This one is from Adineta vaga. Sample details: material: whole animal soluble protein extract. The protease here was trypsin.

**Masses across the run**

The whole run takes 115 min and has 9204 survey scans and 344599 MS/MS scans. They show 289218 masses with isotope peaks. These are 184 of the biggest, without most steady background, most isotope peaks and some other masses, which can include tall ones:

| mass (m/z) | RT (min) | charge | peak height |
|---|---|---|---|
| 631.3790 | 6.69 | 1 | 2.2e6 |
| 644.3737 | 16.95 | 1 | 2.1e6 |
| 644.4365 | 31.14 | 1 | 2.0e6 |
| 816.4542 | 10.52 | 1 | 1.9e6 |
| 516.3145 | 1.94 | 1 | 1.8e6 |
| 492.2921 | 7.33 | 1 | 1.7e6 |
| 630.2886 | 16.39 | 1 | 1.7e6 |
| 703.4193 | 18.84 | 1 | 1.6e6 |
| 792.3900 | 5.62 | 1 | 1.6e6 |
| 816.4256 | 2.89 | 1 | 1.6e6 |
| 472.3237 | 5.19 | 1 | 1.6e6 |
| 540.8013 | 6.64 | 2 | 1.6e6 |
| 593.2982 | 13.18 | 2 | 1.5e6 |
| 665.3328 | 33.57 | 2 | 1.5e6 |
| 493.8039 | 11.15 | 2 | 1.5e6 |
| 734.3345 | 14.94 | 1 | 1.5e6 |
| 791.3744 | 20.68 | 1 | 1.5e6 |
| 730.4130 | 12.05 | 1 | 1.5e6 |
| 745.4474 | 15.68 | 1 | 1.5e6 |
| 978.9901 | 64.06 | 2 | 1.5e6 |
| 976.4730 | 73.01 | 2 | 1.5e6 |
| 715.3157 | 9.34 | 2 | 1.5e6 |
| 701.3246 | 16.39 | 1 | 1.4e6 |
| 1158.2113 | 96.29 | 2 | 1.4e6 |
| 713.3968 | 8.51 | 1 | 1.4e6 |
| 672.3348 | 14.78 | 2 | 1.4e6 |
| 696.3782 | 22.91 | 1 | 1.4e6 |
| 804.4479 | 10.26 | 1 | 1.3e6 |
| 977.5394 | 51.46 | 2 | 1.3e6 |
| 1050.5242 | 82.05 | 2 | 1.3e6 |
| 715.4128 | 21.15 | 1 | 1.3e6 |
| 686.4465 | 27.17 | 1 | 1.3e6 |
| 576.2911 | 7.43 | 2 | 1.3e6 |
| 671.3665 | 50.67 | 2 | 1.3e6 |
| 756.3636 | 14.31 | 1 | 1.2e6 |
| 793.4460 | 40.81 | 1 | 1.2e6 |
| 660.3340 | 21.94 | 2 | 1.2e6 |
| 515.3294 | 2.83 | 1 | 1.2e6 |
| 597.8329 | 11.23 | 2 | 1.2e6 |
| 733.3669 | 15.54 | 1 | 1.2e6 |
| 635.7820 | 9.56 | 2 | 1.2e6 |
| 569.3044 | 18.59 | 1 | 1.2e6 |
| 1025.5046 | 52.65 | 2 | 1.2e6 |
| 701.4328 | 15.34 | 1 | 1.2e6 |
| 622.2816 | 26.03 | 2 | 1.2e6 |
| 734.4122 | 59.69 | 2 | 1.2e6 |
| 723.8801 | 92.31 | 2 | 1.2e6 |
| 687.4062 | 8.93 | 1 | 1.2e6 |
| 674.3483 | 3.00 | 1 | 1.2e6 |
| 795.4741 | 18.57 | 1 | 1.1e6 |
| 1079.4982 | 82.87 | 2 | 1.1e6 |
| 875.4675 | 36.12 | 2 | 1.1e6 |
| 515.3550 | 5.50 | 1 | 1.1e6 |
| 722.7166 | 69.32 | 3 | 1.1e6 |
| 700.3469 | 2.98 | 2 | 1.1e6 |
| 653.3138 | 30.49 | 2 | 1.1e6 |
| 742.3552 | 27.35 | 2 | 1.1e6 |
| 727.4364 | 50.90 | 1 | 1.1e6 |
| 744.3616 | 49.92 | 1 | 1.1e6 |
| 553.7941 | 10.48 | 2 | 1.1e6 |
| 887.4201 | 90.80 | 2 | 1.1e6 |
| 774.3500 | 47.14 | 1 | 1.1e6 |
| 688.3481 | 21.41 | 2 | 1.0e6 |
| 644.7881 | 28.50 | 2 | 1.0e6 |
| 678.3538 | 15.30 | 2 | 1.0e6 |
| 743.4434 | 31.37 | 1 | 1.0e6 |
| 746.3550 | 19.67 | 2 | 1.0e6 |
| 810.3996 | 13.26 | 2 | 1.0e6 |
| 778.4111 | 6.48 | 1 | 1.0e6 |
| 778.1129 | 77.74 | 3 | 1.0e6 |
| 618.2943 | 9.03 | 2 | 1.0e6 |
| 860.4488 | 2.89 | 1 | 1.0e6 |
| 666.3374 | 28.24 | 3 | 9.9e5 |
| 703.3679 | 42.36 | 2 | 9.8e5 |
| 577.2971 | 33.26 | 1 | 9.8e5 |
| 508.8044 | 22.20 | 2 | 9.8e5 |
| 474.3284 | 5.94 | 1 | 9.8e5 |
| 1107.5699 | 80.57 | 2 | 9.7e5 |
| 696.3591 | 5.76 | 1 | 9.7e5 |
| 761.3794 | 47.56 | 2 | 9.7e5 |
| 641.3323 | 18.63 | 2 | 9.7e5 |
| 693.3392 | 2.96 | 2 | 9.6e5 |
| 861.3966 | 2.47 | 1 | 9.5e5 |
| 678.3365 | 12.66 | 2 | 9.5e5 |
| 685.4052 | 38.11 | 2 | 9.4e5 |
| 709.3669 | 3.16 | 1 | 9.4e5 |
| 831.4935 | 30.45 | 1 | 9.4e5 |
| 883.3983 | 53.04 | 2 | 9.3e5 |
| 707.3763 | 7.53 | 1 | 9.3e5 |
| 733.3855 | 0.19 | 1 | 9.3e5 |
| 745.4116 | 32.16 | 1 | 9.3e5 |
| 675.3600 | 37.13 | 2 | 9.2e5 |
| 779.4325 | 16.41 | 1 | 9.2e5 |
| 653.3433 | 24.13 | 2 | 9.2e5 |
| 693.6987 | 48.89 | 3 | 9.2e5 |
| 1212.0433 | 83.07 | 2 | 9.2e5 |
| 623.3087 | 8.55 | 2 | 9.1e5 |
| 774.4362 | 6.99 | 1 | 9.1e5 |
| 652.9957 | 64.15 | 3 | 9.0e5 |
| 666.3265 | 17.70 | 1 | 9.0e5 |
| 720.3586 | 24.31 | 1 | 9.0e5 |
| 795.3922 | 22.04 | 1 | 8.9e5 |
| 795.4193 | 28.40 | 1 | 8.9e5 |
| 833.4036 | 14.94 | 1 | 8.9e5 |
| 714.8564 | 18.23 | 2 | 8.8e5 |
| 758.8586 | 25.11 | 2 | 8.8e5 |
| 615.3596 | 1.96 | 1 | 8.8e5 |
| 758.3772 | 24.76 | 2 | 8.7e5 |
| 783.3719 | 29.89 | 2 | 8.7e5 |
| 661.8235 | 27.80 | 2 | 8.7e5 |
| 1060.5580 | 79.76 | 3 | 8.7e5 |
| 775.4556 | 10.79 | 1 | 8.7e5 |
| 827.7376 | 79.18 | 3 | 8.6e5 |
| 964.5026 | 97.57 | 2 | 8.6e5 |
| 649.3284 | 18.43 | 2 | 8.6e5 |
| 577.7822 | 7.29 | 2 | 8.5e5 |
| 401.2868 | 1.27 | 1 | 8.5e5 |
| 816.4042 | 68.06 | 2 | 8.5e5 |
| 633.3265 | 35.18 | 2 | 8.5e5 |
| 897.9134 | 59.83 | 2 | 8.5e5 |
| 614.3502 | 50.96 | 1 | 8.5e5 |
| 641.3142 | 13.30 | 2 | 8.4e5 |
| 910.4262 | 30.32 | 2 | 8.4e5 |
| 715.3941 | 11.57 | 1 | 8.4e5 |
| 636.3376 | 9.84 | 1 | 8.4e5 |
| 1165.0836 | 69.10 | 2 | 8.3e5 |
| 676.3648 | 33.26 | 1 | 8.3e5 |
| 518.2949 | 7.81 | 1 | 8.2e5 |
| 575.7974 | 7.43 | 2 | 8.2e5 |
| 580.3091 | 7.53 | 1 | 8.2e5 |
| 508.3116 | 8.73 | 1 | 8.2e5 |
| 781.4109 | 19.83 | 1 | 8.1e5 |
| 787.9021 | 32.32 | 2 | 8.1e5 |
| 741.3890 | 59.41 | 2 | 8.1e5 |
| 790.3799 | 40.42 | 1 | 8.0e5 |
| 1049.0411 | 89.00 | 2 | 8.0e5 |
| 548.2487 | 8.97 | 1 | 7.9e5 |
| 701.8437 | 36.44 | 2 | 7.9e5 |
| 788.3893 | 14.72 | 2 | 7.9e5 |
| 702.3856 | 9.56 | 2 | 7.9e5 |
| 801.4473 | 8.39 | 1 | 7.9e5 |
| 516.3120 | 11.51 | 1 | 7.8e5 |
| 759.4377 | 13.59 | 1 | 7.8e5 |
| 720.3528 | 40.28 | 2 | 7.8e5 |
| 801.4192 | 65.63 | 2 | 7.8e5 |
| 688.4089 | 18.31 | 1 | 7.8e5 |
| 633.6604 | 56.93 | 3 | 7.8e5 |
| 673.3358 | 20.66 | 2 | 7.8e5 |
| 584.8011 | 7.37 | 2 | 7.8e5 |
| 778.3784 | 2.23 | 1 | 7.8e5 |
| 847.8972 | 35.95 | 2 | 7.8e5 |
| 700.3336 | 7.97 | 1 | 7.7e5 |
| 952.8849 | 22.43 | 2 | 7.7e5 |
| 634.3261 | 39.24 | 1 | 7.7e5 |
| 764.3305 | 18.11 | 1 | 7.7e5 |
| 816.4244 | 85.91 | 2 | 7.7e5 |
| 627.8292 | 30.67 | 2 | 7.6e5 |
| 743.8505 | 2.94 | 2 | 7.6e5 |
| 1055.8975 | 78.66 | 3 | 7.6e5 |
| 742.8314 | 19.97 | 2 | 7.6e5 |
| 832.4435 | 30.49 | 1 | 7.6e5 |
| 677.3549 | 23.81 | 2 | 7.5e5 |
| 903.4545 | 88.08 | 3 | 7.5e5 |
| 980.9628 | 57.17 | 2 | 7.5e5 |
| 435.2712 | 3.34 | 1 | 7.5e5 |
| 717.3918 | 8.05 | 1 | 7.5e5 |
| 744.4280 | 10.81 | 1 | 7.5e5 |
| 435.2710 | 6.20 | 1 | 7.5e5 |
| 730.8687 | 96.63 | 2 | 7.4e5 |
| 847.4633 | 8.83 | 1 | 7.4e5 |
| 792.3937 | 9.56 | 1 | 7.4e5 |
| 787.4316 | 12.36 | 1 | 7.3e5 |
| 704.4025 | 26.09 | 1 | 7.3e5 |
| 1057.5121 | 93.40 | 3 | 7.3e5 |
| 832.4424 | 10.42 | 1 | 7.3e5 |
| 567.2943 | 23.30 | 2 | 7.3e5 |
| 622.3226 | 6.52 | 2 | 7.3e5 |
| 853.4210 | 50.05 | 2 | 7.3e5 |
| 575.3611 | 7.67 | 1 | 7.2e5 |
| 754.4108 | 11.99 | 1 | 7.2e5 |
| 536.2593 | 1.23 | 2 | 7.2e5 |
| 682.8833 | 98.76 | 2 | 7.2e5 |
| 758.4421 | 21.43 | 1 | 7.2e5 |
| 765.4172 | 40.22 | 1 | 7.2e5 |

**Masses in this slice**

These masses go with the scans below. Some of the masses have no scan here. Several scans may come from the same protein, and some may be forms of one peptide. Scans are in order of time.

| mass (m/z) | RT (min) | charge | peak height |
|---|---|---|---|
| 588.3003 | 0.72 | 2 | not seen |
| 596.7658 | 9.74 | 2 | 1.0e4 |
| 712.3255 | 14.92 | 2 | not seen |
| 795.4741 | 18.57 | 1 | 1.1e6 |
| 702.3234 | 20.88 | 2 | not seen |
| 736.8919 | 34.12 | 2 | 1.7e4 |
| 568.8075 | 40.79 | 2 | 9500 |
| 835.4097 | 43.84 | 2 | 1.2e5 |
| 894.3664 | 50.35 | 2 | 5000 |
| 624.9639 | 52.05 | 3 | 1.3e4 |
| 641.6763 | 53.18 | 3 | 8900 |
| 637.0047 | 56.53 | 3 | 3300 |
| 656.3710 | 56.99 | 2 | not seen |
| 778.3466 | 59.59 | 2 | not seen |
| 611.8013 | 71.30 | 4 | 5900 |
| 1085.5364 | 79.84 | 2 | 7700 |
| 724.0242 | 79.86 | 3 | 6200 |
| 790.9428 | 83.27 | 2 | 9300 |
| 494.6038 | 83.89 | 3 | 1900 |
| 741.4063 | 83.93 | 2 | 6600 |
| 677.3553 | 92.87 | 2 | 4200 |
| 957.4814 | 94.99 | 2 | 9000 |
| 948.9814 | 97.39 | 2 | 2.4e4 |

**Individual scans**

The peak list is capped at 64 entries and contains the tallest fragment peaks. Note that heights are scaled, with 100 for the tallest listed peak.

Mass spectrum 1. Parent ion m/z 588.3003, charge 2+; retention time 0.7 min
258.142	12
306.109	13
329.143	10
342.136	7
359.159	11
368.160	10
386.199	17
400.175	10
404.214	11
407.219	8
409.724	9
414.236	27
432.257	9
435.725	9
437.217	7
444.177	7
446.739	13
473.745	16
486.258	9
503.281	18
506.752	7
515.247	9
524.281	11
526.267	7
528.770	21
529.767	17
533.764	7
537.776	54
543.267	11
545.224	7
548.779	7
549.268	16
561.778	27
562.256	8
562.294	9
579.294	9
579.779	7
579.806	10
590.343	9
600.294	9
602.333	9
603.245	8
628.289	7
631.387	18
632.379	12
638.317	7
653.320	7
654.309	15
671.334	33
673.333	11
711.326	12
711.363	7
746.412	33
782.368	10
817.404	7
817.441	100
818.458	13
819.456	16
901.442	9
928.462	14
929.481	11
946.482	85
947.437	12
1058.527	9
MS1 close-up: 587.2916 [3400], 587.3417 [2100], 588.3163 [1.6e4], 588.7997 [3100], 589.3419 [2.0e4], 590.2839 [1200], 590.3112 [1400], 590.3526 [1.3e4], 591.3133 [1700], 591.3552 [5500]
Possible identities:
* TQEADKVQEK (confidence 99%)
Protein: Uncharacterized protein (EDS130_LOCUS22833, A0A814T1B8, Adineta ricciae)
Peak assignments: 258.142 (y2-H2O) | 329.143 (int(QEA)) | 342.136 (b3-NH3) | 359.159 (b3) | 386.199 (y3-H2O) | 404.214 (y3) | 414.236 (int(ADKV)) | 473.745 (y8(2+)) | 486.258 (y4-NH3) | 503.281 (y4) | 515.247 (b9(2+)) | 528.770 (y9-H2O(2+)) | 537.776 (y9(2+)) | 545.224 (b5) | 579.294 (prec-H2O(2+)) | 579.779 (prec-NH3(2+)) | 631.387 (y5) | 746.412 (y6) | 817.441 (y7) | 928.462 (y8-H2O) | 946.482 (y8)

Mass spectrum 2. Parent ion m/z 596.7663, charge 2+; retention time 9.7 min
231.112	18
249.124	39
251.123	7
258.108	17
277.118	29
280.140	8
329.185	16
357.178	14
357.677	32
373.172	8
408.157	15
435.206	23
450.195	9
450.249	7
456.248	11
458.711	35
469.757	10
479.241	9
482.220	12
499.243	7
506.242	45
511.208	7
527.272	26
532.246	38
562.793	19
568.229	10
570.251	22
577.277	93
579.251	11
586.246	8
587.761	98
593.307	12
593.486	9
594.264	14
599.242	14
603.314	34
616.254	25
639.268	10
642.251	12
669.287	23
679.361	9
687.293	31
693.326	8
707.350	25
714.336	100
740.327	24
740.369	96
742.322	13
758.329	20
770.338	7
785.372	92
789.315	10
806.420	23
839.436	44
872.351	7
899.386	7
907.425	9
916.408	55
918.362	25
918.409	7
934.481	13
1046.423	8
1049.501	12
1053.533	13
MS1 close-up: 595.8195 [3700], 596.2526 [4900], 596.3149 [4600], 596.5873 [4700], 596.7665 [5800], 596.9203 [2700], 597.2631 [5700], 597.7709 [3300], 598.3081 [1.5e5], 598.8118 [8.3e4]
Possible identities:
* EFMAHAAC(+57.02)QK (confidence 99%)
Protein: Uncharacterized protein (EDS130_LOCUS22833, A0A814T1B8, Adineta ricciae)
Peak assignments: 249.124 (a2) | 277.118 (b2) | 280.140 (int(AHA)) | 357.677 (y6(2+)) | 408.157 (b3) | 435.206 (y3) | 450.195 (y8-NH3(2+)) | 458.711 (y8(2+)) | 506.242 (y4) | 532.246 (y9(2+)) | 577.277 (y5) | 587.761 (prec-H2O(2+)) | 616.254 (b5) | 669.287 (b6-H2O) | 687.293 (b6) | 714.336 (y6) | 740.327 (b7-H2O) | 758.329 (b7) | 785.372 (y7) | 899.386 (y8-NH3) | 916.408 (y8) | 918.362 (b8) | 1046.423 (b9)

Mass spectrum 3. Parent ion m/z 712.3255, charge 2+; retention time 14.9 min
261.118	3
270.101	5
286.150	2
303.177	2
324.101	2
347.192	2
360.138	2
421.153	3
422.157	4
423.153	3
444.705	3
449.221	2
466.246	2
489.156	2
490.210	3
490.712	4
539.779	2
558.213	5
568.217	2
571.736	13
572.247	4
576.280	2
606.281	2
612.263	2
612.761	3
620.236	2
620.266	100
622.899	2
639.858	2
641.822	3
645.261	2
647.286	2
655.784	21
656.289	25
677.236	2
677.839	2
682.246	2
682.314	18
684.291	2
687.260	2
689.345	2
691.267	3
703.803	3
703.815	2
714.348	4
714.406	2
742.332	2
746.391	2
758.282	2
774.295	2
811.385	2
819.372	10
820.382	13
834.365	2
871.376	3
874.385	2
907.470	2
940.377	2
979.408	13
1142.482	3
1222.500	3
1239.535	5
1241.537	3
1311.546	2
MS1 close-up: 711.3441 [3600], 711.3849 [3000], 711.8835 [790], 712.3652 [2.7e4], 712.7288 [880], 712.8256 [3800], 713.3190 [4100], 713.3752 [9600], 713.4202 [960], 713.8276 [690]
Possible identities:
* LAPYC(+57.02)HESYQR (confidence 99%)
Protein: Uncharacterized protein (EDS130_LOCUS22833, A0A814T1B8, Adineta ricciae)
Peak assignments: 286.150 (y2-NH3) | 303.177 (y2) | 324.101 (int(YC(+57.02))) | 421.153 (int(PYC(+57.02))) | 449.221 (y3-NH3) | 466.246 (y3) | 490.210 (y7(2+)) | 558.213 (int(PYC(+57.02)H)) | 571.736 (y8(2+)) | 620.266 (y9(2+)) | 655.784 (y10(2+)) | 656.289 (y10(2+) 13C) | 682.314 (y5) | 687.260 (int(PYC(+57.02)HE)) | 703.815 (prec-NH3(2+)) | 742.332 (b6) | 819.372 (y6) | 871.376 (b7) | 979.408 (y7) | 1142.482 (y8) | 1222.500 (y9-NH3) | 1239.535 (y9)

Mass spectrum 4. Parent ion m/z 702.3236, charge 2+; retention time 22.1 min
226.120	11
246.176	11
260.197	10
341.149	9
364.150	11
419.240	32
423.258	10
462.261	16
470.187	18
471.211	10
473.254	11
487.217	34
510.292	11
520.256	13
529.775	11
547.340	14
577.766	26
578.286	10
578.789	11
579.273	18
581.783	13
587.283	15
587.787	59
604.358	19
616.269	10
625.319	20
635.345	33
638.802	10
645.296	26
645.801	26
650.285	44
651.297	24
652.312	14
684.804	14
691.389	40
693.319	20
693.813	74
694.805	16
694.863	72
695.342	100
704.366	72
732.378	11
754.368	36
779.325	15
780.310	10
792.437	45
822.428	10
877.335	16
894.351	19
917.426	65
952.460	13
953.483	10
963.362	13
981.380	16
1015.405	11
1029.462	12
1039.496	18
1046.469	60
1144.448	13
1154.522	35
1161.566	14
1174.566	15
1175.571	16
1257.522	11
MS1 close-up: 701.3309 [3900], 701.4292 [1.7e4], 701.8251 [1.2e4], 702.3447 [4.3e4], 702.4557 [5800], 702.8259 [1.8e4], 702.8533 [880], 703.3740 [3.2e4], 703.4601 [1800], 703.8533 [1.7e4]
Possible identities:
* NDKEYEDSYLK (confidence 99%)
Protein: a variant or close relative of Uncharacterized protein (EDS130_LOCUS22833, A0A814T1B8, Adineta ricciae)
Peak assignments: 260.197 (y2) | 341.149 (b3-NH3) | 423.258 (y3) | 470.187 (b4-NH3) | 487.217 (b4) | 510.292 (y4) | 578.789 (y9-H2O(2+)) | 579.273 (y9-NH3(2+)) | 587.787 (y9(2+)) | 625.319 (y5) | 645.296 (y10(2+)) | 645.801 (y10(2+) 13C) | 650.285 (b5) | 693.319 (prec-H2O(2+)) | 693.813 (prec-NH3(2+)) | 754.368 (y6) | 779.325 (b6) | 877.335 (b7-NH3) | 894.351 (b7) | 917.426 (y7) | 963.362 (b8-H2O) | 981.380 (b8) | 1046.469 (y8) | 1144.448 (b9) | 1174.566 (y9) | 1175.571 (y9 13C) | 1257.522 (b10)
Further peaks fit a co-eluting peptide: TFDSC(+57.02)TSGKPFR [z=2] - 364.150 (b3) | 419.240 (y3) | 547.340 (y4) | 604.358 (y5) | 691.389 (y6) | 792.437 (y7) | 1039.496 (y9) | 1154.522 (y10)

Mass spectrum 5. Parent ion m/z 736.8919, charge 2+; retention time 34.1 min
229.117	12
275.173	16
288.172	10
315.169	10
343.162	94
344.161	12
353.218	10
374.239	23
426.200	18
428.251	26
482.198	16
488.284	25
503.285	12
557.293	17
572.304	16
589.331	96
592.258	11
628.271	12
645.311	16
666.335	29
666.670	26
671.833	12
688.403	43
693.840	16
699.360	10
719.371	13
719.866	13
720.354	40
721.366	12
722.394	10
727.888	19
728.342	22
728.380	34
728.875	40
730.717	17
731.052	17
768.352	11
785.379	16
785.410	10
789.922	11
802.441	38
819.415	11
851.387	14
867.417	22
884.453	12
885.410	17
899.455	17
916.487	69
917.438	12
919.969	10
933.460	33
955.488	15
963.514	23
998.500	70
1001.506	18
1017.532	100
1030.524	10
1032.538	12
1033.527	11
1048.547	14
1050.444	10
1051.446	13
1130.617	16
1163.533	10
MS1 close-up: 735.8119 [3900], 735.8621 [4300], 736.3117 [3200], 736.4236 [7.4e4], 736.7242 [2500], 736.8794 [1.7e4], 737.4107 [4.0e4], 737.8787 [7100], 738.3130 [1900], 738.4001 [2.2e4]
Possible identities:
* LDNLTNNVTNVQK (confidence 99%)
Protein: Uncharacterized protein (EDS130_LOCUS22833, A0A814T1B8, Adineta ricciae)
Peak assignments: 229.117 (b2) | 275.173 (y2) | 315.169 (a3) | 343.162 (b3) | 374.239 (y3) | 488.284 (y4) | 557.293 (b5) | 572.304 (y5-NH3) | 589.331 (y5) | 671.833 (y12-NH3(2+)) | 688.403 (y6) | 727.888 (prec-H2O(2+)) | 728.380 (prec-NH3(2+)) | 768.352 (b7-NH3) | 785.379 (b7) | 785.410 (y7-NH3) | 802.441 (y7) | 867.417 (b8-NH3) | 884.453 (b8) | 899.455 (y8-NH3) | 916.487 (y8) | 1017.532 (y9) | 1130.617 (y10)

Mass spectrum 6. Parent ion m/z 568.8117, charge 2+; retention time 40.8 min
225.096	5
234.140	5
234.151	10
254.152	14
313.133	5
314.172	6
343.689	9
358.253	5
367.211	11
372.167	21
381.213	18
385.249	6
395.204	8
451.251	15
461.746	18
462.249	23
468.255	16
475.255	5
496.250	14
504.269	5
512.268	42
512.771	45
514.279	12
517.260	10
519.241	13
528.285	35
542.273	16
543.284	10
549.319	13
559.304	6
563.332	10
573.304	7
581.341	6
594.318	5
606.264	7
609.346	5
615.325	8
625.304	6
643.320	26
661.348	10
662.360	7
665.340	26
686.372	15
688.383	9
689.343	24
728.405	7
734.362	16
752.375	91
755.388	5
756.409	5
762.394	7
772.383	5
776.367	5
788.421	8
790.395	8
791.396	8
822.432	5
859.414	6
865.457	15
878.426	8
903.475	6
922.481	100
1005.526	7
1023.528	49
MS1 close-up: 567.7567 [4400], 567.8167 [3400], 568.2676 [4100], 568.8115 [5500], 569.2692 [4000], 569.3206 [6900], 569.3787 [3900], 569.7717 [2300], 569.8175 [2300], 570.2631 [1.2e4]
Possible identities:
* LTGISHFFSK (confidence 99%)
Protein: Uncharacterized protein (EDS130_LOCUS22833, A0A814T1B8, Adineta ricciae)
Peak assignments: 254.152 (b3-H2O) | 372.167 (int(SHF)) | 381.213 (y3) | 385.249 (b4) | 395.204 (int(GISH)) | 461.746 (y8(2+)) | 512.268 (y9(2+)) | 512.771 (y9(2+) 13C) | 528.285 (y4) | 581.341 (a6) | 609.346 (b6) | 665.340 (y5) | 734.362 (y6-H2O) | 752.375 (y6) | 756.409 (b7) | 865.457 (y7) | 903.475 (b8) | 922.481 (y8) | 1005.526 (y9-H2O) | 1023.528 (y9)

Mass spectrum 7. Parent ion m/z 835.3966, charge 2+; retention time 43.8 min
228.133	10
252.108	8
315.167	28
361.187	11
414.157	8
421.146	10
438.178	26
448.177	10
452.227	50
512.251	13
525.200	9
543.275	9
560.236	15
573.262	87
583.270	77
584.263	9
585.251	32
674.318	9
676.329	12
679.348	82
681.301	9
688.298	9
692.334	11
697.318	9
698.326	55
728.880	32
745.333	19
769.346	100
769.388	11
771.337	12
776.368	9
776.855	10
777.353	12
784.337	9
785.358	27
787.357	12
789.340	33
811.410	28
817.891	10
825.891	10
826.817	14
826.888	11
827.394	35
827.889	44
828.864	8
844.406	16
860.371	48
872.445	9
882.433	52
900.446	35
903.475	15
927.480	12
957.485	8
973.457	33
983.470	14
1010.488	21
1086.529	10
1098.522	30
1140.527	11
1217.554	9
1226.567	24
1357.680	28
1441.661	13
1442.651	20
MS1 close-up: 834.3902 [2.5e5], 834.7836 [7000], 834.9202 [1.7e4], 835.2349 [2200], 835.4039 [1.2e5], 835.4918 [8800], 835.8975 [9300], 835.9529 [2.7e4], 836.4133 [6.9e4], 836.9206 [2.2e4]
Possible identities:
* VQSQSEQIWMYNR picked at isotope +1 (confidence 99%)
Protein: Uncharacterized protein (EDS130_LOCUS22833, A0A814T1B8, Adineta ricciae)
Peak assignments: 228.133 (b2) | 315.167 (b3) | 452.227 (y3) | 512.251 (b5-H2O) | 583.270 (y4) | 769.346 (y5) | 776.368 (y12-H2O(2+)) | 776.855 (y12-NH3(2+)) | 777.353 (y12-NH3(2+) 13C) | 785.358 (y12(2+)) | 787.357 (b7) | 825.891 (prec-H2O(2+)) | 872.445 (a8) | 882.433 (y6) | 900.446 (b8) | 1010.488 (y7) | 1086.529 (b9) | 1217.554 (b10) | 1226.567 (y9) | 1441.661 (y11)

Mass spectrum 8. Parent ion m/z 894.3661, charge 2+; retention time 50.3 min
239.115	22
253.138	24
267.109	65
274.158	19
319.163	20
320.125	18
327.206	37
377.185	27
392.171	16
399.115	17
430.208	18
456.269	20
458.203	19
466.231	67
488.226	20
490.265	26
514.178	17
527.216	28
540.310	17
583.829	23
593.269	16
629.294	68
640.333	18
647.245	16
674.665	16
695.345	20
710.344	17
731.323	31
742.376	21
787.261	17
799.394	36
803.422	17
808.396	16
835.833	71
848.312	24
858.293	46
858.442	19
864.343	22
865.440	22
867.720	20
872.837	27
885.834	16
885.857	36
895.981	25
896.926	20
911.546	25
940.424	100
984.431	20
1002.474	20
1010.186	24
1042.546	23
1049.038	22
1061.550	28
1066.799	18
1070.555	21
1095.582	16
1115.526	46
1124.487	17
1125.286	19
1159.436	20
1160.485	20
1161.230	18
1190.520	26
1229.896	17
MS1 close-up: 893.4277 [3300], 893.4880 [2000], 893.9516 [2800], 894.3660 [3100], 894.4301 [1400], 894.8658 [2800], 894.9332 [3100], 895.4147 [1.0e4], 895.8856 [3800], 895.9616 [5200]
Possible identities:
* HEMDC(+57.02)NAMGIYFGDK (confidence 99%)
Protein: Uncharacterized protein (EDS130_LOCUS22833, A0A814T1B8, Adineta ricciae)
Peak assignments: 239.115 (a2) | 267.109 (b2) | 319.163 (y3) | 320.125 (int(FGD)) | 466.231 (y4) | 629.294 (y5) | 742.376 (y6) | 787.261 (b6) | 799.394 (y7) | 858.293 (b7) | 885.857 (prec-NH3(2+)) | 1115.526 (y10) | 1159.436 (b10)

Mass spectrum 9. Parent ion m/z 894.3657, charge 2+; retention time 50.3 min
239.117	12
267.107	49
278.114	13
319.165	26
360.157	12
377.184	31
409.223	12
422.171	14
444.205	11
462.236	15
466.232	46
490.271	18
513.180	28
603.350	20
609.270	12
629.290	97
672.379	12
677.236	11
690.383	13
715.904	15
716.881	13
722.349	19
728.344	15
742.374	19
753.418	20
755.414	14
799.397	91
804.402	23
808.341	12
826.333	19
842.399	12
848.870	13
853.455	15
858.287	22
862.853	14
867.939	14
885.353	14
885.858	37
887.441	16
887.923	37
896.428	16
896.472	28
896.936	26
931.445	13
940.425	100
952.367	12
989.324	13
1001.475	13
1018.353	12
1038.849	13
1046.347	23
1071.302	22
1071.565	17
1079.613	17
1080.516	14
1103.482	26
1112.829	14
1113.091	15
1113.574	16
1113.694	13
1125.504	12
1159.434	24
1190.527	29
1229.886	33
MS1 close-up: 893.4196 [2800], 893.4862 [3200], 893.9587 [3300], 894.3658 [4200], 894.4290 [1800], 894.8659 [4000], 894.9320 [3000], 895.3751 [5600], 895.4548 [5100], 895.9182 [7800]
The same precursor as scan 8 and at about the same time. The peaks in common include that scan's b2, b7, b10, y3, y4, y5, y6 and y7.
Possible identities:
* HEMDC(+57.02)NAMGIYFGDK (confidence 99%)
Protein: Uncharacterized protein (EDS130_LOCUS22833, A0A814T1B8, Adineta ricciae)
Peak assignments: 239.117 (a2) | 267.107 (b2) | 319.165 (y3) | 466.232 (y4) | 513.180 (b4) | 629.290 (y5) | 742.374 (y6) | 799.397 (y7) | 858.287 (b7) | 885.353 (prec-H2O(2+)) | 885.858 (prec-NH3(2+)) | 989.324 (b8) | 1001.475 (y9) | 1018.353 (a9) | 1046.347 (b9) | 1159.434 (b10)

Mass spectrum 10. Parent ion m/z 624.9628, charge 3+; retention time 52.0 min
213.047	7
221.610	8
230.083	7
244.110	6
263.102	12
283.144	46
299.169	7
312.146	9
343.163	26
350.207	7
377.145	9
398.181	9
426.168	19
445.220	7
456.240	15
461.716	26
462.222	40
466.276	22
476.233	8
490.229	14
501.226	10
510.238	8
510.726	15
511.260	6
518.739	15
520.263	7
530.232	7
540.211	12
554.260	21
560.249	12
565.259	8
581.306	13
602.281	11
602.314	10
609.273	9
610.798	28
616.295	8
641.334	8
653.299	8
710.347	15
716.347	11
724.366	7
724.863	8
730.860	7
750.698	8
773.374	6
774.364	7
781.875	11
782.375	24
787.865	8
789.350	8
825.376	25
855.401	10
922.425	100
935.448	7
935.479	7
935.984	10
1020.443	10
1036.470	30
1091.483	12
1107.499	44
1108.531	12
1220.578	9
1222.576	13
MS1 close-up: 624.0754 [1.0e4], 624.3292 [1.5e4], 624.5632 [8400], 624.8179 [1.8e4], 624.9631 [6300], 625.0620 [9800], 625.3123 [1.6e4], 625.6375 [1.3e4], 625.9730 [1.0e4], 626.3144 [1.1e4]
Possible identities:
* YFDNIIANPDEDKYR (confidence 99%)
Protein: PUB domain-containing protein (XAT740_LOCUS64255, A0A816HSQ7, Adineta ricciae)
Peak assignments: 263.102 (int(FD)) | 283.144 (a2) | 343.163 (int(DNI)) | 377.145 (int(FDN)) | 426.168 (b3) | 461.716 (y7(2+)) | 466.276 (y3) | 490.229 (int(FDNI)) | 518.739 (y8(2+)) | 540.211 (b4) | 554.260 (y9(2+)) | 581.306 (y4) | 602.281 (y10-NH3(2+)) | 610.798 (y10(2+)) | 653.299 (b5) | 710.347 (y5) | 724.366 (y12(2+)) | 724.863 (y12(2+) 13C) | 773.374 (y13-NH3(2+)) | 781.875 (y13(2+)) | 825.376 (y6) | 855.401 (y14(2+)) | 922.425 (y7) | 1036.470 (y8) | 1107.499 (y9) | 1220.578 (y10)

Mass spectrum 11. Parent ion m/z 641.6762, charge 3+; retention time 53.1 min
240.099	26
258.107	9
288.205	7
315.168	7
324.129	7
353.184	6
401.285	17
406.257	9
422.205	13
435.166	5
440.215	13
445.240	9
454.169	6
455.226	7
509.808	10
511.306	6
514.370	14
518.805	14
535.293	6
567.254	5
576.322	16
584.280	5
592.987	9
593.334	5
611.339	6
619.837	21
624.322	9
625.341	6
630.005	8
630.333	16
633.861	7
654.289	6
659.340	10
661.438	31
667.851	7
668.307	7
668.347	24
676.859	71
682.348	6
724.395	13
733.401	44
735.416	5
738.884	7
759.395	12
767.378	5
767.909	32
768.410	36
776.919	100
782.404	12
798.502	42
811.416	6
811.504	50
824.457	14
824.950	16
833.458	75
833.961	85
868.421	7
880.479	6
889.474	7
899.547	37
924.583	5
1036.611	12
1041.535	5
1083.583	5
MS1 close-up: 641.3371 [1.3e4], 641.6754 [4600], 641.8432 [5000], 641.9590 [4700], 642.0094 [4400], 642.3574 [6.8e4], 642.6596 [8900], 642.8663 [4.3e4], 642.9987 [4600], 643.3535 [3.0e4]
Possible identities:
* EQLSLNSDHTHFIIIR (confidence 99%)
Protein: Uncharacterized protein (EDS130_LOCUS22833, A0A814T1B8, Adineta ricciae)
Peak assignments: 240.099 (b2-H2O) | 258.107 (b2) | 288.205 (y2) | 315.168 (int(SLN)) | 353.184 (b3-H2O) | 401.285 (y3) | 440.215 (b4-H2O) | 454.169 (int(NSDH)) | 509.808 (y8-H2O(2+)) | 511.306 (int(HFII)) | 514.370 (y4) | 518.805 (y8(2+)) | 576.322 (y9(2+)) | 619.837 (y10(2+)) | 661.438 (y5) | 667.851 (y11-H2O(2+)) | 668.347 (y11-NH3(2+)) | 676.859 (y11(2+)) | 724.395 (y12-H2O(2+)) | 733.401 (y12(2+)) | 767.909 (y13-H2O(2+)) | 768.410 (y13-NH3(2+)) | 776.919 (y13(2+)) | 798.502 (y6) | 824.457 (y14-H2O(2+)) | 824.950 (y14-NH3(2+)) | 833.458 (y14(2+)) | 833.961 (y14(2+) 13C) | 899.547 (y7) | 1036.611 (y8)

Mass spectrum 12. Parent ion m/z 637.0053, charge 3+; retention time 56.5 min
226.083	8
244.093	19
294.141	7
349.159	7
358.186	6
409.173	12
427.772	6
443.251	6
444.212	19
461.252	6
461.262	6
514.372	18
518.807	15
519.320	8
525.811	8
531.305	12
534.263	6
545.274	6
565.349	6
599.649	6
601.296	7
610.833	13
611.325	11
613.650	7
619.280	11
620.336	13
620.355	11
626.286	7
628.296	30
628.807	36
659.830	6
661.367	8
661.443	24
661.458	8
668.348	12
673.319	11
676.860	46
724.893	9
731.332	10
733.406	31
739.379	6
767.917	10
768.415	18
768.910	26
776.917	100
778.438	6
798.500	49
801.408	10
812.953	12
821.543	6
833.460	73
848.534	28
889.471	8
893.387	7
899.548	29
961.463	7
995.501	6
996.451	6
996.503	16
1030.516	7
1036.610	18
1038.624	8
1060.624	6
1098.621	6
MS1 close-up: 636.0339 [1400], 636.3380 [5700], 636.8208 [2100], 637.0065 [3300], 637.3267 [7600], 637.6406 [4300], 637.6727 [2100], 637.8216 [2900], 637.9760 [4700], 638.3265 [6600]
Possible identities:
* DQLSLNSDHTHFIIIR (confidence 99%)
Protein: a variant or close relative of Uncharacterized protein (EDS130_LOCUS22833, A0A814T1B8, Adineta ricciae)
Peak assignments: 226.083 (b2-H2O) | 244.093 (b2) | 444.212 (b4) | 514.372 (y4) | 518.807 (y8(2+)) | 610.833 (y10-H2O(2+)) | 611.325 (y10-NH3(2+)) | 661.443 (y5) | 668.348 (y11-NH3(2+)) | 676.860 (y11(2+)) | 724.893 (y12-NH3(2+)) | 733.406 (y12(2+)) | 767.917 (y13-H2O(2+)) | 768.415 (y13-H2O(2+) 13C) | 776.917 (y13(2+)) | 798.500 (y6) | 833.460 (y14(2+)) | 899.548 (y7) | 1036.610 (y8)

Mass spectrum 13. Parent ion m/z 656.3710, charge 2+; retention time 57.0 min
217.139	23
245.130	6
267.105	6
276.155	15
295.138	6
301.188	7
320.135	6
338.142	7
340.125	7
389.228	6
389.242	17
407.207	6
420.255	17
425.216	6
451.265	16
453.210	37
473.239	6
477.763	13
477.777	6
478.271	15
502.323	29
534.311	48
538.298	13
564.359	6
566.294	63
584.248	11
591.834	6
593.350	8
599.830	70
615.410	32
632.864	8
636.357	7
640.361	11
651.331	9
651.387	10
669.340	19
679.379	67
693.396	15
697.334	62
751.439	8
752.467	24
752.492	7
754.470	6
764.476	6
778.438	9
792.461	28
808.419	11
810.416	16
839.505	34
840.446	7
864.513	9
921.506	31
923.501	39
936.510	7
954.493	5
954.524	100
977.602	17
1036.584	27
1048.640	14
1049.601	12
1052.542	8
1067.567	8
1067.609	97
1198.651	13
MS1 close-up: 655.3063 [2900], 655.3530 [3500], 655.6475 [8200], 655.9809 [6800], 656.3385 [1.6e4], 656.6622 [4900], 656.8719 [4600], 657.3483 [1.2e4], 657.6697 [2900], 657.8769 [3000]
Possible identities:
* LMIDSHILLEK (confidence 50%)
* IMIDSHILLEK (confidence 50%)
The sequence fits with Ile and with Leu.
Protein: Uncharacterized protein (EDS130_LOCUS22833, A0A814T1B8, Adineta ricciae)
Peak assignments (top candidate): 217.139 (a2) | 245.130 (b2) | 276.155 (y2) | 340.125 (int(DSH)) | 389.242 (y3) | 420.255 (y7(2+)) | 451.265 (int(SHIL)) | 453.210 (int(IDSH)) | 473.239 (b4) | 477.763 (y8(2+)) | 502.323 (y4) | 534.311 (y9(2+)) | 599.830 (y10(2+)) | 615.410 (y5) | 669.340 (a6) | 697.334 (b6) | 752.467 (y6) | 810.416 (b7) | 839.505 (y7) | 923.501 (b8) | 936.510 (y8-H2O) | 954.524 (y8) | 1036.584 (b9) | 1049.601 (y9-H2O) | 1067.609 (y9) | 1198.651 (y10)

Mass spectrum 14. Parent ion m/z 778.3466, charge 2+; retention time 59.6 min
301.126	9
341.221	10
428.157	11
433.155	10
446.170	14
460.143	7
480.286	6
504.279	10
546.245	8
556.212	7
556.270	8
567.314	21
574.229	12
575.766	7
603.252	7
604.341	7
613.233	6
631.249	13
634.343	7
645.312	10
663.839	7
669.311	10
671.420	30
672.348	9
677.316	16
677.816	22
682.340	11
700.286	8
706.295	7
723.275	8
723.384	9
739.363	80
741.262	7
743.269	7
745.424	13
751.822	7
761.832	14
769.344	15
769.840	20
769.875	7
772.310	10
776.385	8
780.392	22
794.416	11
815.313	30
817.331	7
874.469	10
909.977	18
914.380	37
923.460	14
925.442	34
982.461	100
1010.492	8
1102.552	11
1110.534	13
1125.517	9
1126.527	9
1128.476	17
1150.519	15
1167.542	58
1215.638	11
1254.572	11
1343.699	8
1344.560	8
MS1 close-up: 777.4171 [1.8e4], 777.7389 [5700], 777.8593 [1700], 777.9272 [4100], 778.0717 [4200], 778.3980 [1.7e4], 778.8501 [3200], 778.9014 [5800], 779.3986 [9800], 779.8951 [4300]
Possible identities:
* NWEDSEANLYWK picked at isotope +1 (confidence 85%)
Protein: Uncharacterized protein (EDS130_LOCUS22833, A0A814T1B8, Adineta ricciae)
Peak assignments: 301.126 (b2) | 723.384 (y5) | 743.269 (b6-H2O) | 794.416 (y6) | 923.460 (y7) | 1010.492 (y8) | 1125.517 (y9) | 1126.527 (y9 13C) | 1254.572 (y10)

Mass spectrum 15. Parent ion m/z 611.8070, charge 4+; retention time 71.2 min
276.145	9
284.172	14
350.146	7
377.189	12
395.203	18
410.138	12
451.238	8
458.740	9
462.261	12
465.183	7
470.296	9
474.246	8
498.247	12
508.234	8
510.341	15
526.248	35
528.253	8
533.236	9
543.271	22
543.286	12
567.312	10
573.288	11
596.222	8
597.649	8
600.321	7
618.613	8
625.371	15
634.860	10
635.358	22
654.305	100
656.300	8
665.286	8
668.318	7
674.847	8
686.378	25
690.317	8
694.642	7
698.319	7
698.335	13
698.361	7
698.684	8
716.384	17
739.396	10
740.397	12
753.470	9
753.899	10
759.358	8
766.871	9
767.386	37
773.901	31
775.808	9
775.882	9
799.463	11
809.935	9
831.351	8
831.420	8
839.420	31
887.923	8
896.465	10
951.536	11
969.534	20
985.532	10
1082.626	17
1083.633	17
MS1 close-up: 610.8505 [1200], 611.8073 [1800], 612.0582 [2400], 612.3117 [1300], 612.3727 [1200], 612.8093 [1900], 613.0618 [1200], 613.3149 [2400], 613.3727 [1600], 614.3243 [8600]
Possible identities:
* HVGTMQLMDYWLTDKDLIHK (confidence 99%)
Protein: Large ribosomal subunit protein bL17m (XAT740_LOCUS32766, A0A815IYW6, Adineta ricciae)
Peak assignments: 276.145 (b3-H2O) | 284.172 (y2) | 377.189 (b4-H2O) | 395.203 (b4) | 410.138 (int(MDY)) | 470.296 (int(KDLI)) | 498.247 (a5) | 508.234 (b5-H2O) | 510.341 (y4) | 526.248 (b5) | 596.222 (int(MDYW)) | 597.649 (y14(3+)) | 625.371 (y5) | 634.860 (y10(2+)) | 654.305 (b6) | 716.384 (y11(2+)) | 739.396 (a7) | 753.470 (y6) | 767.386 (b7) | 773.901 (y12(2+)) | 839.420 (y13(2+)) | 951.536 (y8-H2O) | 969.534 (y8) | 1082.626 (y9) | 1083.633 (y9 13C)

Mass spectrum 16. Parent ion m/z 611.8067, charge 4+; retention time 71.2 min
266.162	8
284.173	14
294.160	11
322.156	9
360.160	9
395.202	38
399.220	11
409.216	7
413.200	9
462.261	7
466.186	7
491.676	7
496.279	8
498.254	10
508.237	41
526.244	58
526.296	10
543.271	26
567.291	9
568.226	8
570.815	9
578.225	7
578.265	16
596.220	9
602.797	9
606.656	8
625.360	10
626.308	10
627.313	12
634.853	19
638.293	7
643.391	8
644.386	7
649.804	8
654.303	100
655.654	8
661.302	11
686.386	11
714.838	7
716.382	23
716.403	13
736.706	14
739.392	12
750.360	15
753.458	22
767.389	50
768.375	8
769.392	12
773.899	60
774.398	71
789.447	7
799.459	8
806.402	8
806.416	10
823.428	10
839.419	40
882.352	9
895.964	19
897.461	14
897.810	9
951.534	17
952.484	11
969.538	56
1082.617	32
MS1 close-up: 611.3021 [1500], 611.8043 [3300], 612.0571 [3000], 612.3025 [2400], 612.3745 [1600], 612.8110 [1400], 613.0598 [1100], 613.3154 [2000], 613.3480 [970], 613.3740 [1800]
Same precursor as scan 15 and at about the same time. The peaks in common include that scan's y5, y6, y8, y9, y10(2+), y11(2+), y12(2+) and y13(2+).
Possible identities:
* HVGTMQLMDYWLTDKDLIHK (confidence 99%)
Protein: Large ribosomal subunit protein bL17m (XAT740_LOCUS32766, A0A815IYW6, Adineta ricciae)
Peak assignments: 266.162 (a3) | 284.173 (y2) | 294.160 (b3) | 360.160 (int(LMD)) | 395.202 (b4) | 508.237 (b5-H2O) | 526.244 (b5) | 578.265 (int(DYWL)) | 596.220 (int(MDYW)) | 625.360 (y5) | 626.308 (a6) | 634.853 (y10(2+)) | 654.303 (b6) | 716.382 (y11(2+)) | 736.706 (y18(3+)) | 739.392 (a7) | 750.360 (b7-NH3) | 753.458 (y6) | 767.389 (b7) | 773.899 (y12(2+)) | 774.398 (y12(2+) 13C) | 839.419 (y13(2+)) | 895.964 (y14(2+)) | 951.534 (y8-H2O) | 969.538 (y8) | 1082.617 (y9)

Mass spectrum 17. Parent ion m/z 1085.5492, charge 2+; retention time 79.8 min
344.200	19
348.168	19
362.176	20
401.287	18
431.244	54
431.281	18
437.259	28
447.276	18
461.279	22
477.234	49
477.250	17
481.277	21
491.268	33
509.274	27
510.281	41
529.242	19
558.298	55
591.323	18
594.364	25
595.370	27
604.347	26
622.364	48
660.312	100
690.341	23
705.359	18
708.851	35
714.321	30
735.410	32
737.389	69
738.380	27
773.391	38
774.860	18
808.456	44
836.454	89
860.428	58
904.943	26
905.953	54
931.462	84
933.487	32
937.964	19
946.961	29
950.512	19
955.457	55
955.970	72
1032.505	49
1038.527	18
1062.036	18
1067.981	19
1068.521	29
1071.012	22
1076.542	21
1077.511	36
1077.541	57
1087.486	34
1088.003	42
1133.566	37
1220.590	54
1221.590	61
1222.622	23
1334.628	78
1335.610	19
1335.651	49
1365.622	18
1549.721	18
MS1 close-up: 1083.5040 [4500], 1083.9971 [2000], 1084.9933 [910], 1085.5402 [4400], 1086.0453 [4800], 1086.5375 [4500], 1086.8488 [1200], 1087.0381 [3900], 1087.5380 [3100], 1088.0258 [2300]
Possible identities:
* FLTFLDVNSTTASLNDFHK (confidence 99%)
Protein: a variant or close relative of Uncharacterized protein (EDS130_LOCUS22833, A0A814T1B8, Adineta ricciae)
Peak assignments: 344.200 (b3-H2O) | 431.244 (y3) | 477.234 (int(TFLD)) | 481.277 (a4) | 491.268 (b4-H2O) | 509.274 (b4) | 529.242 (y4-NH3) | 594.364 (a5) | 604.347 (b5-H2O) | 622.364 (b5) | 660.312 (y5) | 708.851 (y13-NH3(2+)) | 737.389 (b6) | 773.391 (y6) | 774.860 (y14(2+)) | 808.456 (a7) | 836.454 (b7) | 860.428 (y7) | 904.943 (y16(2+)) | 931.462 (y8) | 933.487 (b8-NH3) | 946.961 (y17-NH3(2+)) | 950.512 (b8) | 955.457 (y17(2+)) | 1032.505 (y9) | 1076.542 (prec-H2O(2+)) | 1133.566 (y10) | 1220.590 (y11) | 1221.590 (y11 13C) | 1222.622 (b11-NH3) | 1334.628 (y12)

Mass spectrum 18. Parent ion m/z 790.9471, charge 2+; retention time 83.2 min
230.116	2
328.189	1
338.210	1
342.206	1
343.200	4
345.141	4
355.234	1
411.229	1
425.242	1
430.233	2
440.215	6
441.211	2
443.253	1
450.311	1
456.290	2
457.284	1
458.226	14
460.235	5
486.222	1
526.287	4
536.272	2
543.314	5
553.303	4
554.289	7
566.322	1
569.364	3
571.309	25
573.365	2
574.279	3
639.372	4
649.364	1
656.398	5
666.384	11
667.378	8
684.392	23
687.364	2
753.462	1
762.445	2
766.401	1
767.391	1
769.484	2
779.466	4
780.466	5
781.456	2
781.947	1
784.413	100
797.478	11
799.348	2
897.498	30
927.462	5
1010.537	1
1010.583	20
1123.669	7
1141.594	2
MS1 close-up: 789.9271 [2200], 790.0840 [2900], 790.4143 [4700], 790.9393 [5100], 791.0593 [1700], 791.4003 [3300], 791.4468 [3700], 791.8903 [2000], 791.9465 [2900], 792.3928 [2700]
Possible identities:
* LDTQLLIPLNPMGR (confidence 50%)
* LDTQLLLPLNPMGR (confidence 50%)
The sequence fits with Ile and with Leu.
Protein: Uncharacterized protein (EDS130_LOCUS22833, A0A814T1B8, Adineta ricciae)
Peak assignments (top candidate): 230.116 (int(TQ)) | 343.200 (int(TQL)) | 345.141 (int(DTQ)) | 355.234 (int(QLL)) | 430.233 (a4) | 440.215 (b4-H2O) | 458.226 (b4) | 460.235 (y4) | 543.314 (a5) | 553.303 (b5-H2O) | 554.289 (b5-NH3) | 571.309 (b5) | 574.279 (y5) | 656.398 (a6) | 666.384 (b6-H2O) | 684.392 (b6) | 687.364 (y6) | 767.391 (y7-NH3) | 769.484 (a7) | 779.466 (b7-H2O) | 781.947 (prec-H2O(2+)) | 784.413 (y7) | 797.478 (b7) | 897.498 (y8) | 1010.583 (y9) | 1123.669 (y10)

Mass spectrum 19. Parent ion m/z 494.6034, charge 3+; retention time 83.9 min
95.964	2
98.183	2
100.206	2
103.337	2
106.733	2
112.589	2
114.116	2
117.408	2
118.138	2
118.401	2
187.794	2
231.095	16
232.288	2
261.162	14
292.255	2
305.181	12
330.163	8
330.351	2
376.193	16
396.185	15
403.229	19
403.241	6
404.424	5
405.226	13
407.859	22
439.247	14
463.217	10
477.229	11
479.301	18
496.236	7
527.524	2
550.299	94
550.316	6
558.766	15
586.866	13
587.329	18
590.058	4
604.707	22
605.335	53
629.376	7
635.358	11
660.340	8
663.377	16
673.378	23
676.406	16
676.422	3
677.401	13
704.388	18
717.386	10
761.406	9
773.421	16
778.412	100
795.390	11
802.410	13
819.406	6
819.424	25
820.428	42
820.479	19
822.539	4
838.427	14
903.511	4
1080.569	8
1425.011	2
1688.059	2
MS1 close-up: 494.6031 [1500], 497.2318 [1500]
Possible identities:
* KLESFVDLFLDR (confidence 90%)
Protein: Uncharacterized protein (EDS130_LOCUS22833, A0A814T1B8, Adineta ricciae)
Peak assignments: 261.162 (int(LF)) | 330.163 (int(LES)) | 403.229 (y3) | 439.247 (y7(2+)) | 463.217 (int(ESFV)) | 550.299 (y4) | 587.329 (b5-H2O) | 605.335 (b5) | 663.377 (y5) | 676.406 (a6) | 704.388 (b6) | 778.412 (y6) | 802.410 (b7-NH3) | 819.424 (b7)

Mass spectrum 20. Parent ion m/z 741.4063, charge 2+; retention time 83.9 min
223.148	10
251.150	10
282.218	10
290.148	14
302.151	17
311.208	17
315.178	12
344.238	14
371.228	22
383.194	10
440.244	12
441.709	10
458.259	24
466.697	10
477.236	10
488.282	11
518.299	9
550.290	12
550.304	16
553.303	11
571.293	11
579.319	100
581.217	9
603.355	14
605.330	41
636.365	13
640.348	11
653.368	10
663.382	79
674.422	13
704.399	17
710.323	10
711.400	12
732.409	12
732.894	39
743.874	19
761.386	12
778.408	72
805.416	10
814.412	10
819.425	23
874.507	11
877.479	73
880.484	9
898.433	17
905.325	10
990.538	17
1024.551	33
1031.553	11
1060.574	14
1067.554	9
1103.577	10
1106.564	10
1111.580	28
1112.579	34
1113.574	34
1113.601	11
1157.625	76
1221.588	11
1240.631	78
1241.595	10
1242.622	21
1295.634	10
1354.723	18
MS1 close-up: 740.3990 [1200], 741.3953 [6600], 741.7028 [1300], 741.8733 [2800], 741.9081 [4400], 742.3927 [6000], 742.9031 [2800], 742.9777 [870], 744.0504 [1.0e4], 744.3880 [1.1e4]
The same neutral mass as scan 19, at another charge and at about the same time. Recurring here: that scan's b5, b6, b7, y4, y5 and y6.
Possible identities:
* KLESFVDLFLDR (confidence 99%)
Protein: Uncharacterized protein (EDS130_LOCUS22833, A0A814T1B8, Adineta ricciae)
Peak assignments: 290.148 (y2) | 371.228 (b3) | 440.244 (b4-H2O) | 458.259 (b4) | 477.236 (int(LESF)) | 550.304 (y4) | 605.330 (b5) | 663.382 (y5) | 704.399 (b6) | 732.409 (prec-H2O(2+)) | 732.894 (prec-NH3(2+)) | 761.386 (y6-NH3) | 778.408 (y6) | 819.425 (b7) | 877.479 (y7) | 1024.551 (y8) | 1111.580 (y9) | 1112.579 (y9 13C) | 1113.574 (y9 13C2) | 1240.631 (y10)

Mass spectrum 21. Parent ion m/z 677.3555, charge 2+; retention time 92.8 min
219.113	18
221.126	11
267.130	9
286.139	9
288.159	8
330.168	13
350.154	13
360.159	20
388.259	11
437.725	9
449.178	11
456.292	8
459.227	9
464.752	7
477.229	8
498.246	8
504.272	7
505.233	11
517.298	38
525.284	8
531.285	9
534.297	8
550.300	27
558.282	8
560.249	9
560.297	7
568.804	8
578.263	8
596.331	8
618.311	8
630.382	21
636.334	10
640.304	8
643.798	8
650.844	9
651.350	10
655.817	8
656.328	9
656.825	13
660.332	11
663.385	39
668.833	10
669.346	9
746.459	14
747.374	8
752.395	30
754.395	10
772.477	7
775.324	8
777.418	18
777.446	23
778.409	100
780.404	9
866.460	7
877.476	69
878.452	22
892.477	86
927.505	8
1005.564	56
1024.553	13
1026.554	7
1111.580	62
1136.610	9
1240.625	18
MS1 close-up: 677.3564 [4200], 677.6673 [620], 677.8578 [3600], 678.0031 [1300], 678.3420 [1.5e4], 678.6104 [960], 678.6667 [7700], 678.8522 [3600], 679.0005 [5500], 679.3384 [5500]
Against scan 19, the neutral mass is about 128.09 Da lighter. Recurring here: scan 19's y4, y5 and y6.
Possible identities:
* LESFVDLFLDR (confidence 98%)
Protein: Uncharacterized protein (EDS130_LOCUS22833, A0A814T1B8, Adineta ricciae)
Peak assignments: 330.168 (b3) | 459.227 (b4-H2O) | 477.229 (b4) | 504.272 (y8-NH3(2+)) | 550.300 (y4) | 663.385 (y5) | 668.833 (prec-NH3(2+)) | 778.409 (y6) | 877.476 (y7) | 1024.553 (y8) | 1111.580 (y9) | 1240.625 (y10)

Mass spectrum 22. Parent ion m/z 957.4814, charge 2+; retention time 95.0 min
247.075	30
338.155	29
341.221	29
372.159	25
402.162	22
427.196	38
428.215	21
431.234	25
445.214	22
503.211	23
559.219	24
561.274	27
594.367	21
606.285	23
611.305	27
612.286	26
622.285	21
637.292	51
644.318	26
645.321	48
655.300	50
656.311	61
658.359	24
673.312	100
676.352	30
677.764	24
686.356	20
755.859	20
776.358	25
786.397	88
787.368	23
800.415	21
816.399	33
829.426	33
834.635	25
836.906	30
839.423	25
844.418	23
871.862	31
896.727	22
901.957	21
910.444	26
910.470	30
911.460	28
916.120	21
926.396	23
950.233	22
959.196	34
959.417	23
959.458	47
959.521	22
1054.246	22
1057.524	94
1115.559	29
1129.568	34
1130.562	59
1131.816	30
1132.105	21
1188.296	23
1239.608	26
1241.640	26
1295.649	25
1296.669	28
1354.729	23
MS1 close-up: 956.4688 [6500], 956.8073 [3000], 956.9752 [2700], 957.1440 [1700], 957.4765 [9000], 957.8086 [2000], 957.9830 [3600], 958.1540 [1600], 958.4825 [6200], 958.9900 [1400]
Possible identities:
* GTGSAADIIAFAYEEISAK (confidence 90%)
Protein: a variant or close relative of Uncharacterized protein (EDS130_LOCUS22833, A0A814T1B8, Adineta ricciae)
Peak assignments: 427.196 (b6-H2O) | 645.321 (a8) | 655.300 (b8-H2O) | 673.312 (b8) | 676.352 (y6) | 786.397 (b9) | 839.423 (y7) | 910.444 (y8) | 1057.524 (y9) | 1241.640 (y11) | 1354.729 (y12)

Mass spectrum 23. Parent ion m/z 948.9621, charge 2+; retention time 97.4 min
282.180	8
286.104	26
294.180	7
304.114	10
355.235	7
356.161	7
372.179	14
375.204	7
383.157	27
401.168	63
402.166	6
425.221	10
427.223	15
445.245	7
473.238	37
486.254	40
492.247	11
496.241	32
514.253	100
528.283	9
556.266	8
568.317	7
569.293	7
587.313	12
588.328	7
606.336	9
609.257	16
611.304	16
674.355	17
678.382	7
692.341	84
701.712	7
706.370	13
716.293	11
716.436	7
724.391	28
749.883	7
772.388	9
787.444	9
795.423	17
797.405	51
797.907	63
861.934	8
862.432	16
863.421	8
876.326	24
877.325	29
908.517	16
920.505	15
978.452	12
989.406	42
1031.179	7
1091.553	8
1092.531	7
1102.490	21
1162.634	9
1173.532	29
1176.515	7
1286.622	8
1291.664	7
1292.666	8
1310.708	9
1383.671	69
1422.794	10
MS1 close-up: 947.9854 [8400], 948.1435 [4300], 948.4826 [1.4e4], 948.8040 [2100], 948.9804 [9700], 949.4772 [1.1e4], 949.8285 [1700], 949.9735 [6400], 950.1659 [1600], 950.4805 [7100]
Possible identities:
* SSEPIPLALIC(+57.02)C(+57.02)MMFK (confidence 99%)
Protein: Uncharacterized protein (EDS130_LOCUS22833, A0A814T1B8, Adineta ricciae)
Peak assignments: 282.180 (int(PLA)) | 286.104 (b3-H2O) | 294.180 (y2) | 304.114 (b3) | 383.157 (b4-H2O) | 401.168 (b4) | 425.221 (y3) | 486.254 (a5) | 496.241 (b5-H2O) | 514.253 (b5) | 556.266 (y4) | 611.304 (b6) | 692.341 (y11(2+)) | 706.370 (b7-H2O) | 716.293 (y5) | 724.391 (b7) | 795.423 (b8) | 797.405 (y13(2+)) | 797.907 (y13(2+) 13C) | 861.934 (y14(2+)) | 862.432 (y14(2+) 13C) | 876.326 (y6) | 908.517 (b9) | 989.406 (y7) | 1102.490 (y8) | 1173.532 (y9) | 1286.622 (y10) | 1383.671 (y11)

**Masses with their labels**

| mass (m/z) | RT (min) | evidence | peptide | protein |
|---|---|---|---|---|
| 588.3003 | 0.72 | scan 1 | TQEADKVQEK | Uncharacterized protein (A0A814T1B8) |
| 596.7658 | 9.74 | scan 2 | EFMAHAAC(+57.02)QK | Uncharacterized protein (A0A814T1B8) |
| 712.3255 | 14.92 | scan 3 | LAPYC(+57.02)HESYQR | Uncharacterized protein (A0A814T1B8) |
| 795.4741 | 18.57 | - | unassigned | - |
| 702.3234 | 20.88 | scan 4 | NDKEYEDSYLK | a variant or close relative of Uncharacterized protein (A0A814T1B8) |
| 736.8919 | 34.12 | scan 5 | LDNLTNNVTNVQK | Uncharacterized protein (A0A814T1B8) |
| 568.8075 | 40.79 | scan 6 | LTGISHFFSK | Uncharacterized protein (A0A814T1B8) |
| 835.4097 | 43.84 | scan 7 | VQSQSEQIWMYNR picked at isotope +1 | Uncharacterized protein (A0A814T1B8) |
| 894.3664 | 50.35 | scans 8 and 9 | HEMDC(+57.02)NAMGIYFGDK | Uncharacterized protein (A0A814T1B8) |
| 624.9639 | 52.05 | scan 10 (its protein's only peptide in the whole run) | YFDNIIANPDEDKYR | PUB domain-containing protein (A0A816HSQ7) (rests on one peptide) |
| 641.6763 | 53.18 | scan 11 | EQLSLNSDHTHFIIIR | Uncharacterized protein (A0A814T1B8) |
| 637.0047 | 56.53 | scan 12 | DQLSLNSDHTHFIIIR | a variant or close relative of Uncharacterized protein (A0A814T1B8) |
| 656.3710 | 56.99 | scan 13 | LMIDSHILLEK (I or L uncertain) | Uncharacterized protein (A0A814T1B8) |
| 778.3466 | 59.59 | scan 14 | NWEDSEANLYWK picked at isotope +1 | Uncharacterized protein (A0A814T1B8) |
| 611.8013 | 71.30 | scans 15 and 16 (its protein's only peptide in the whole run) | HVGTMQLMDYWLTDKDLIHK | Large ribosomal subunit protein bL17m (A0A815IYW6) (rests on one peptide) |
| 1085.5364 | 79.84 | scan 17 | FLTFLDVNSTTASLNDFHK | a variant or close relative of Uncharacterized protein (A0A814T1B8) |
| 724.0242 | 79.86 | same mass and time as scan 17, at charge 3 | FLTFLDVNSTTASLNDFHK | a variant or close relative of Uncharacterized protein (A0A814T1B8) |
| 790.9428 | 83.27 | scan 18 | LDTQLLIPLNPMGR (I or L uncertain) | Uncharacterized protein (A0A814T1B8) |
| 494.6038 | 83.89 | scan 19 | KLESFVDLFLDR | Uncharacterized protein (A0A814T1B8) |
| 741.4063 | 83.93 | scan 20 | KLESFVDLFLDR | Uncharacterized protein (A0A814T1B8) |
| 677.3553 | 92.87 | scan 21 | LESFVDLFLDR | Uncharacterized protein (A0A814T1B8) |
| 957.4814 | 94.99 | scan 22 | GTGSAADIIAFAYEEISAK | a variant or close relative of Uncharacterized protein (A0A814T1B8) |
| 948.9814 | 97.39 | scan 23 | SSEPIPLALIC(+57.02)C(+57.02)MMFK | Uncharacterized protein (A0A814T1B8) |

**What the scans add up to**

- Scans 1, 2, 3, 4, 5, 6, 7, 8, 9, 11, 12, 13, 14, 17, 18, 19, 20, 21, 22 and 23: 18 peptides of Uncharacterized protein (EDS130_LOCUS22833, A0A814T1B8, Adineta ricciae) or of its close relatives.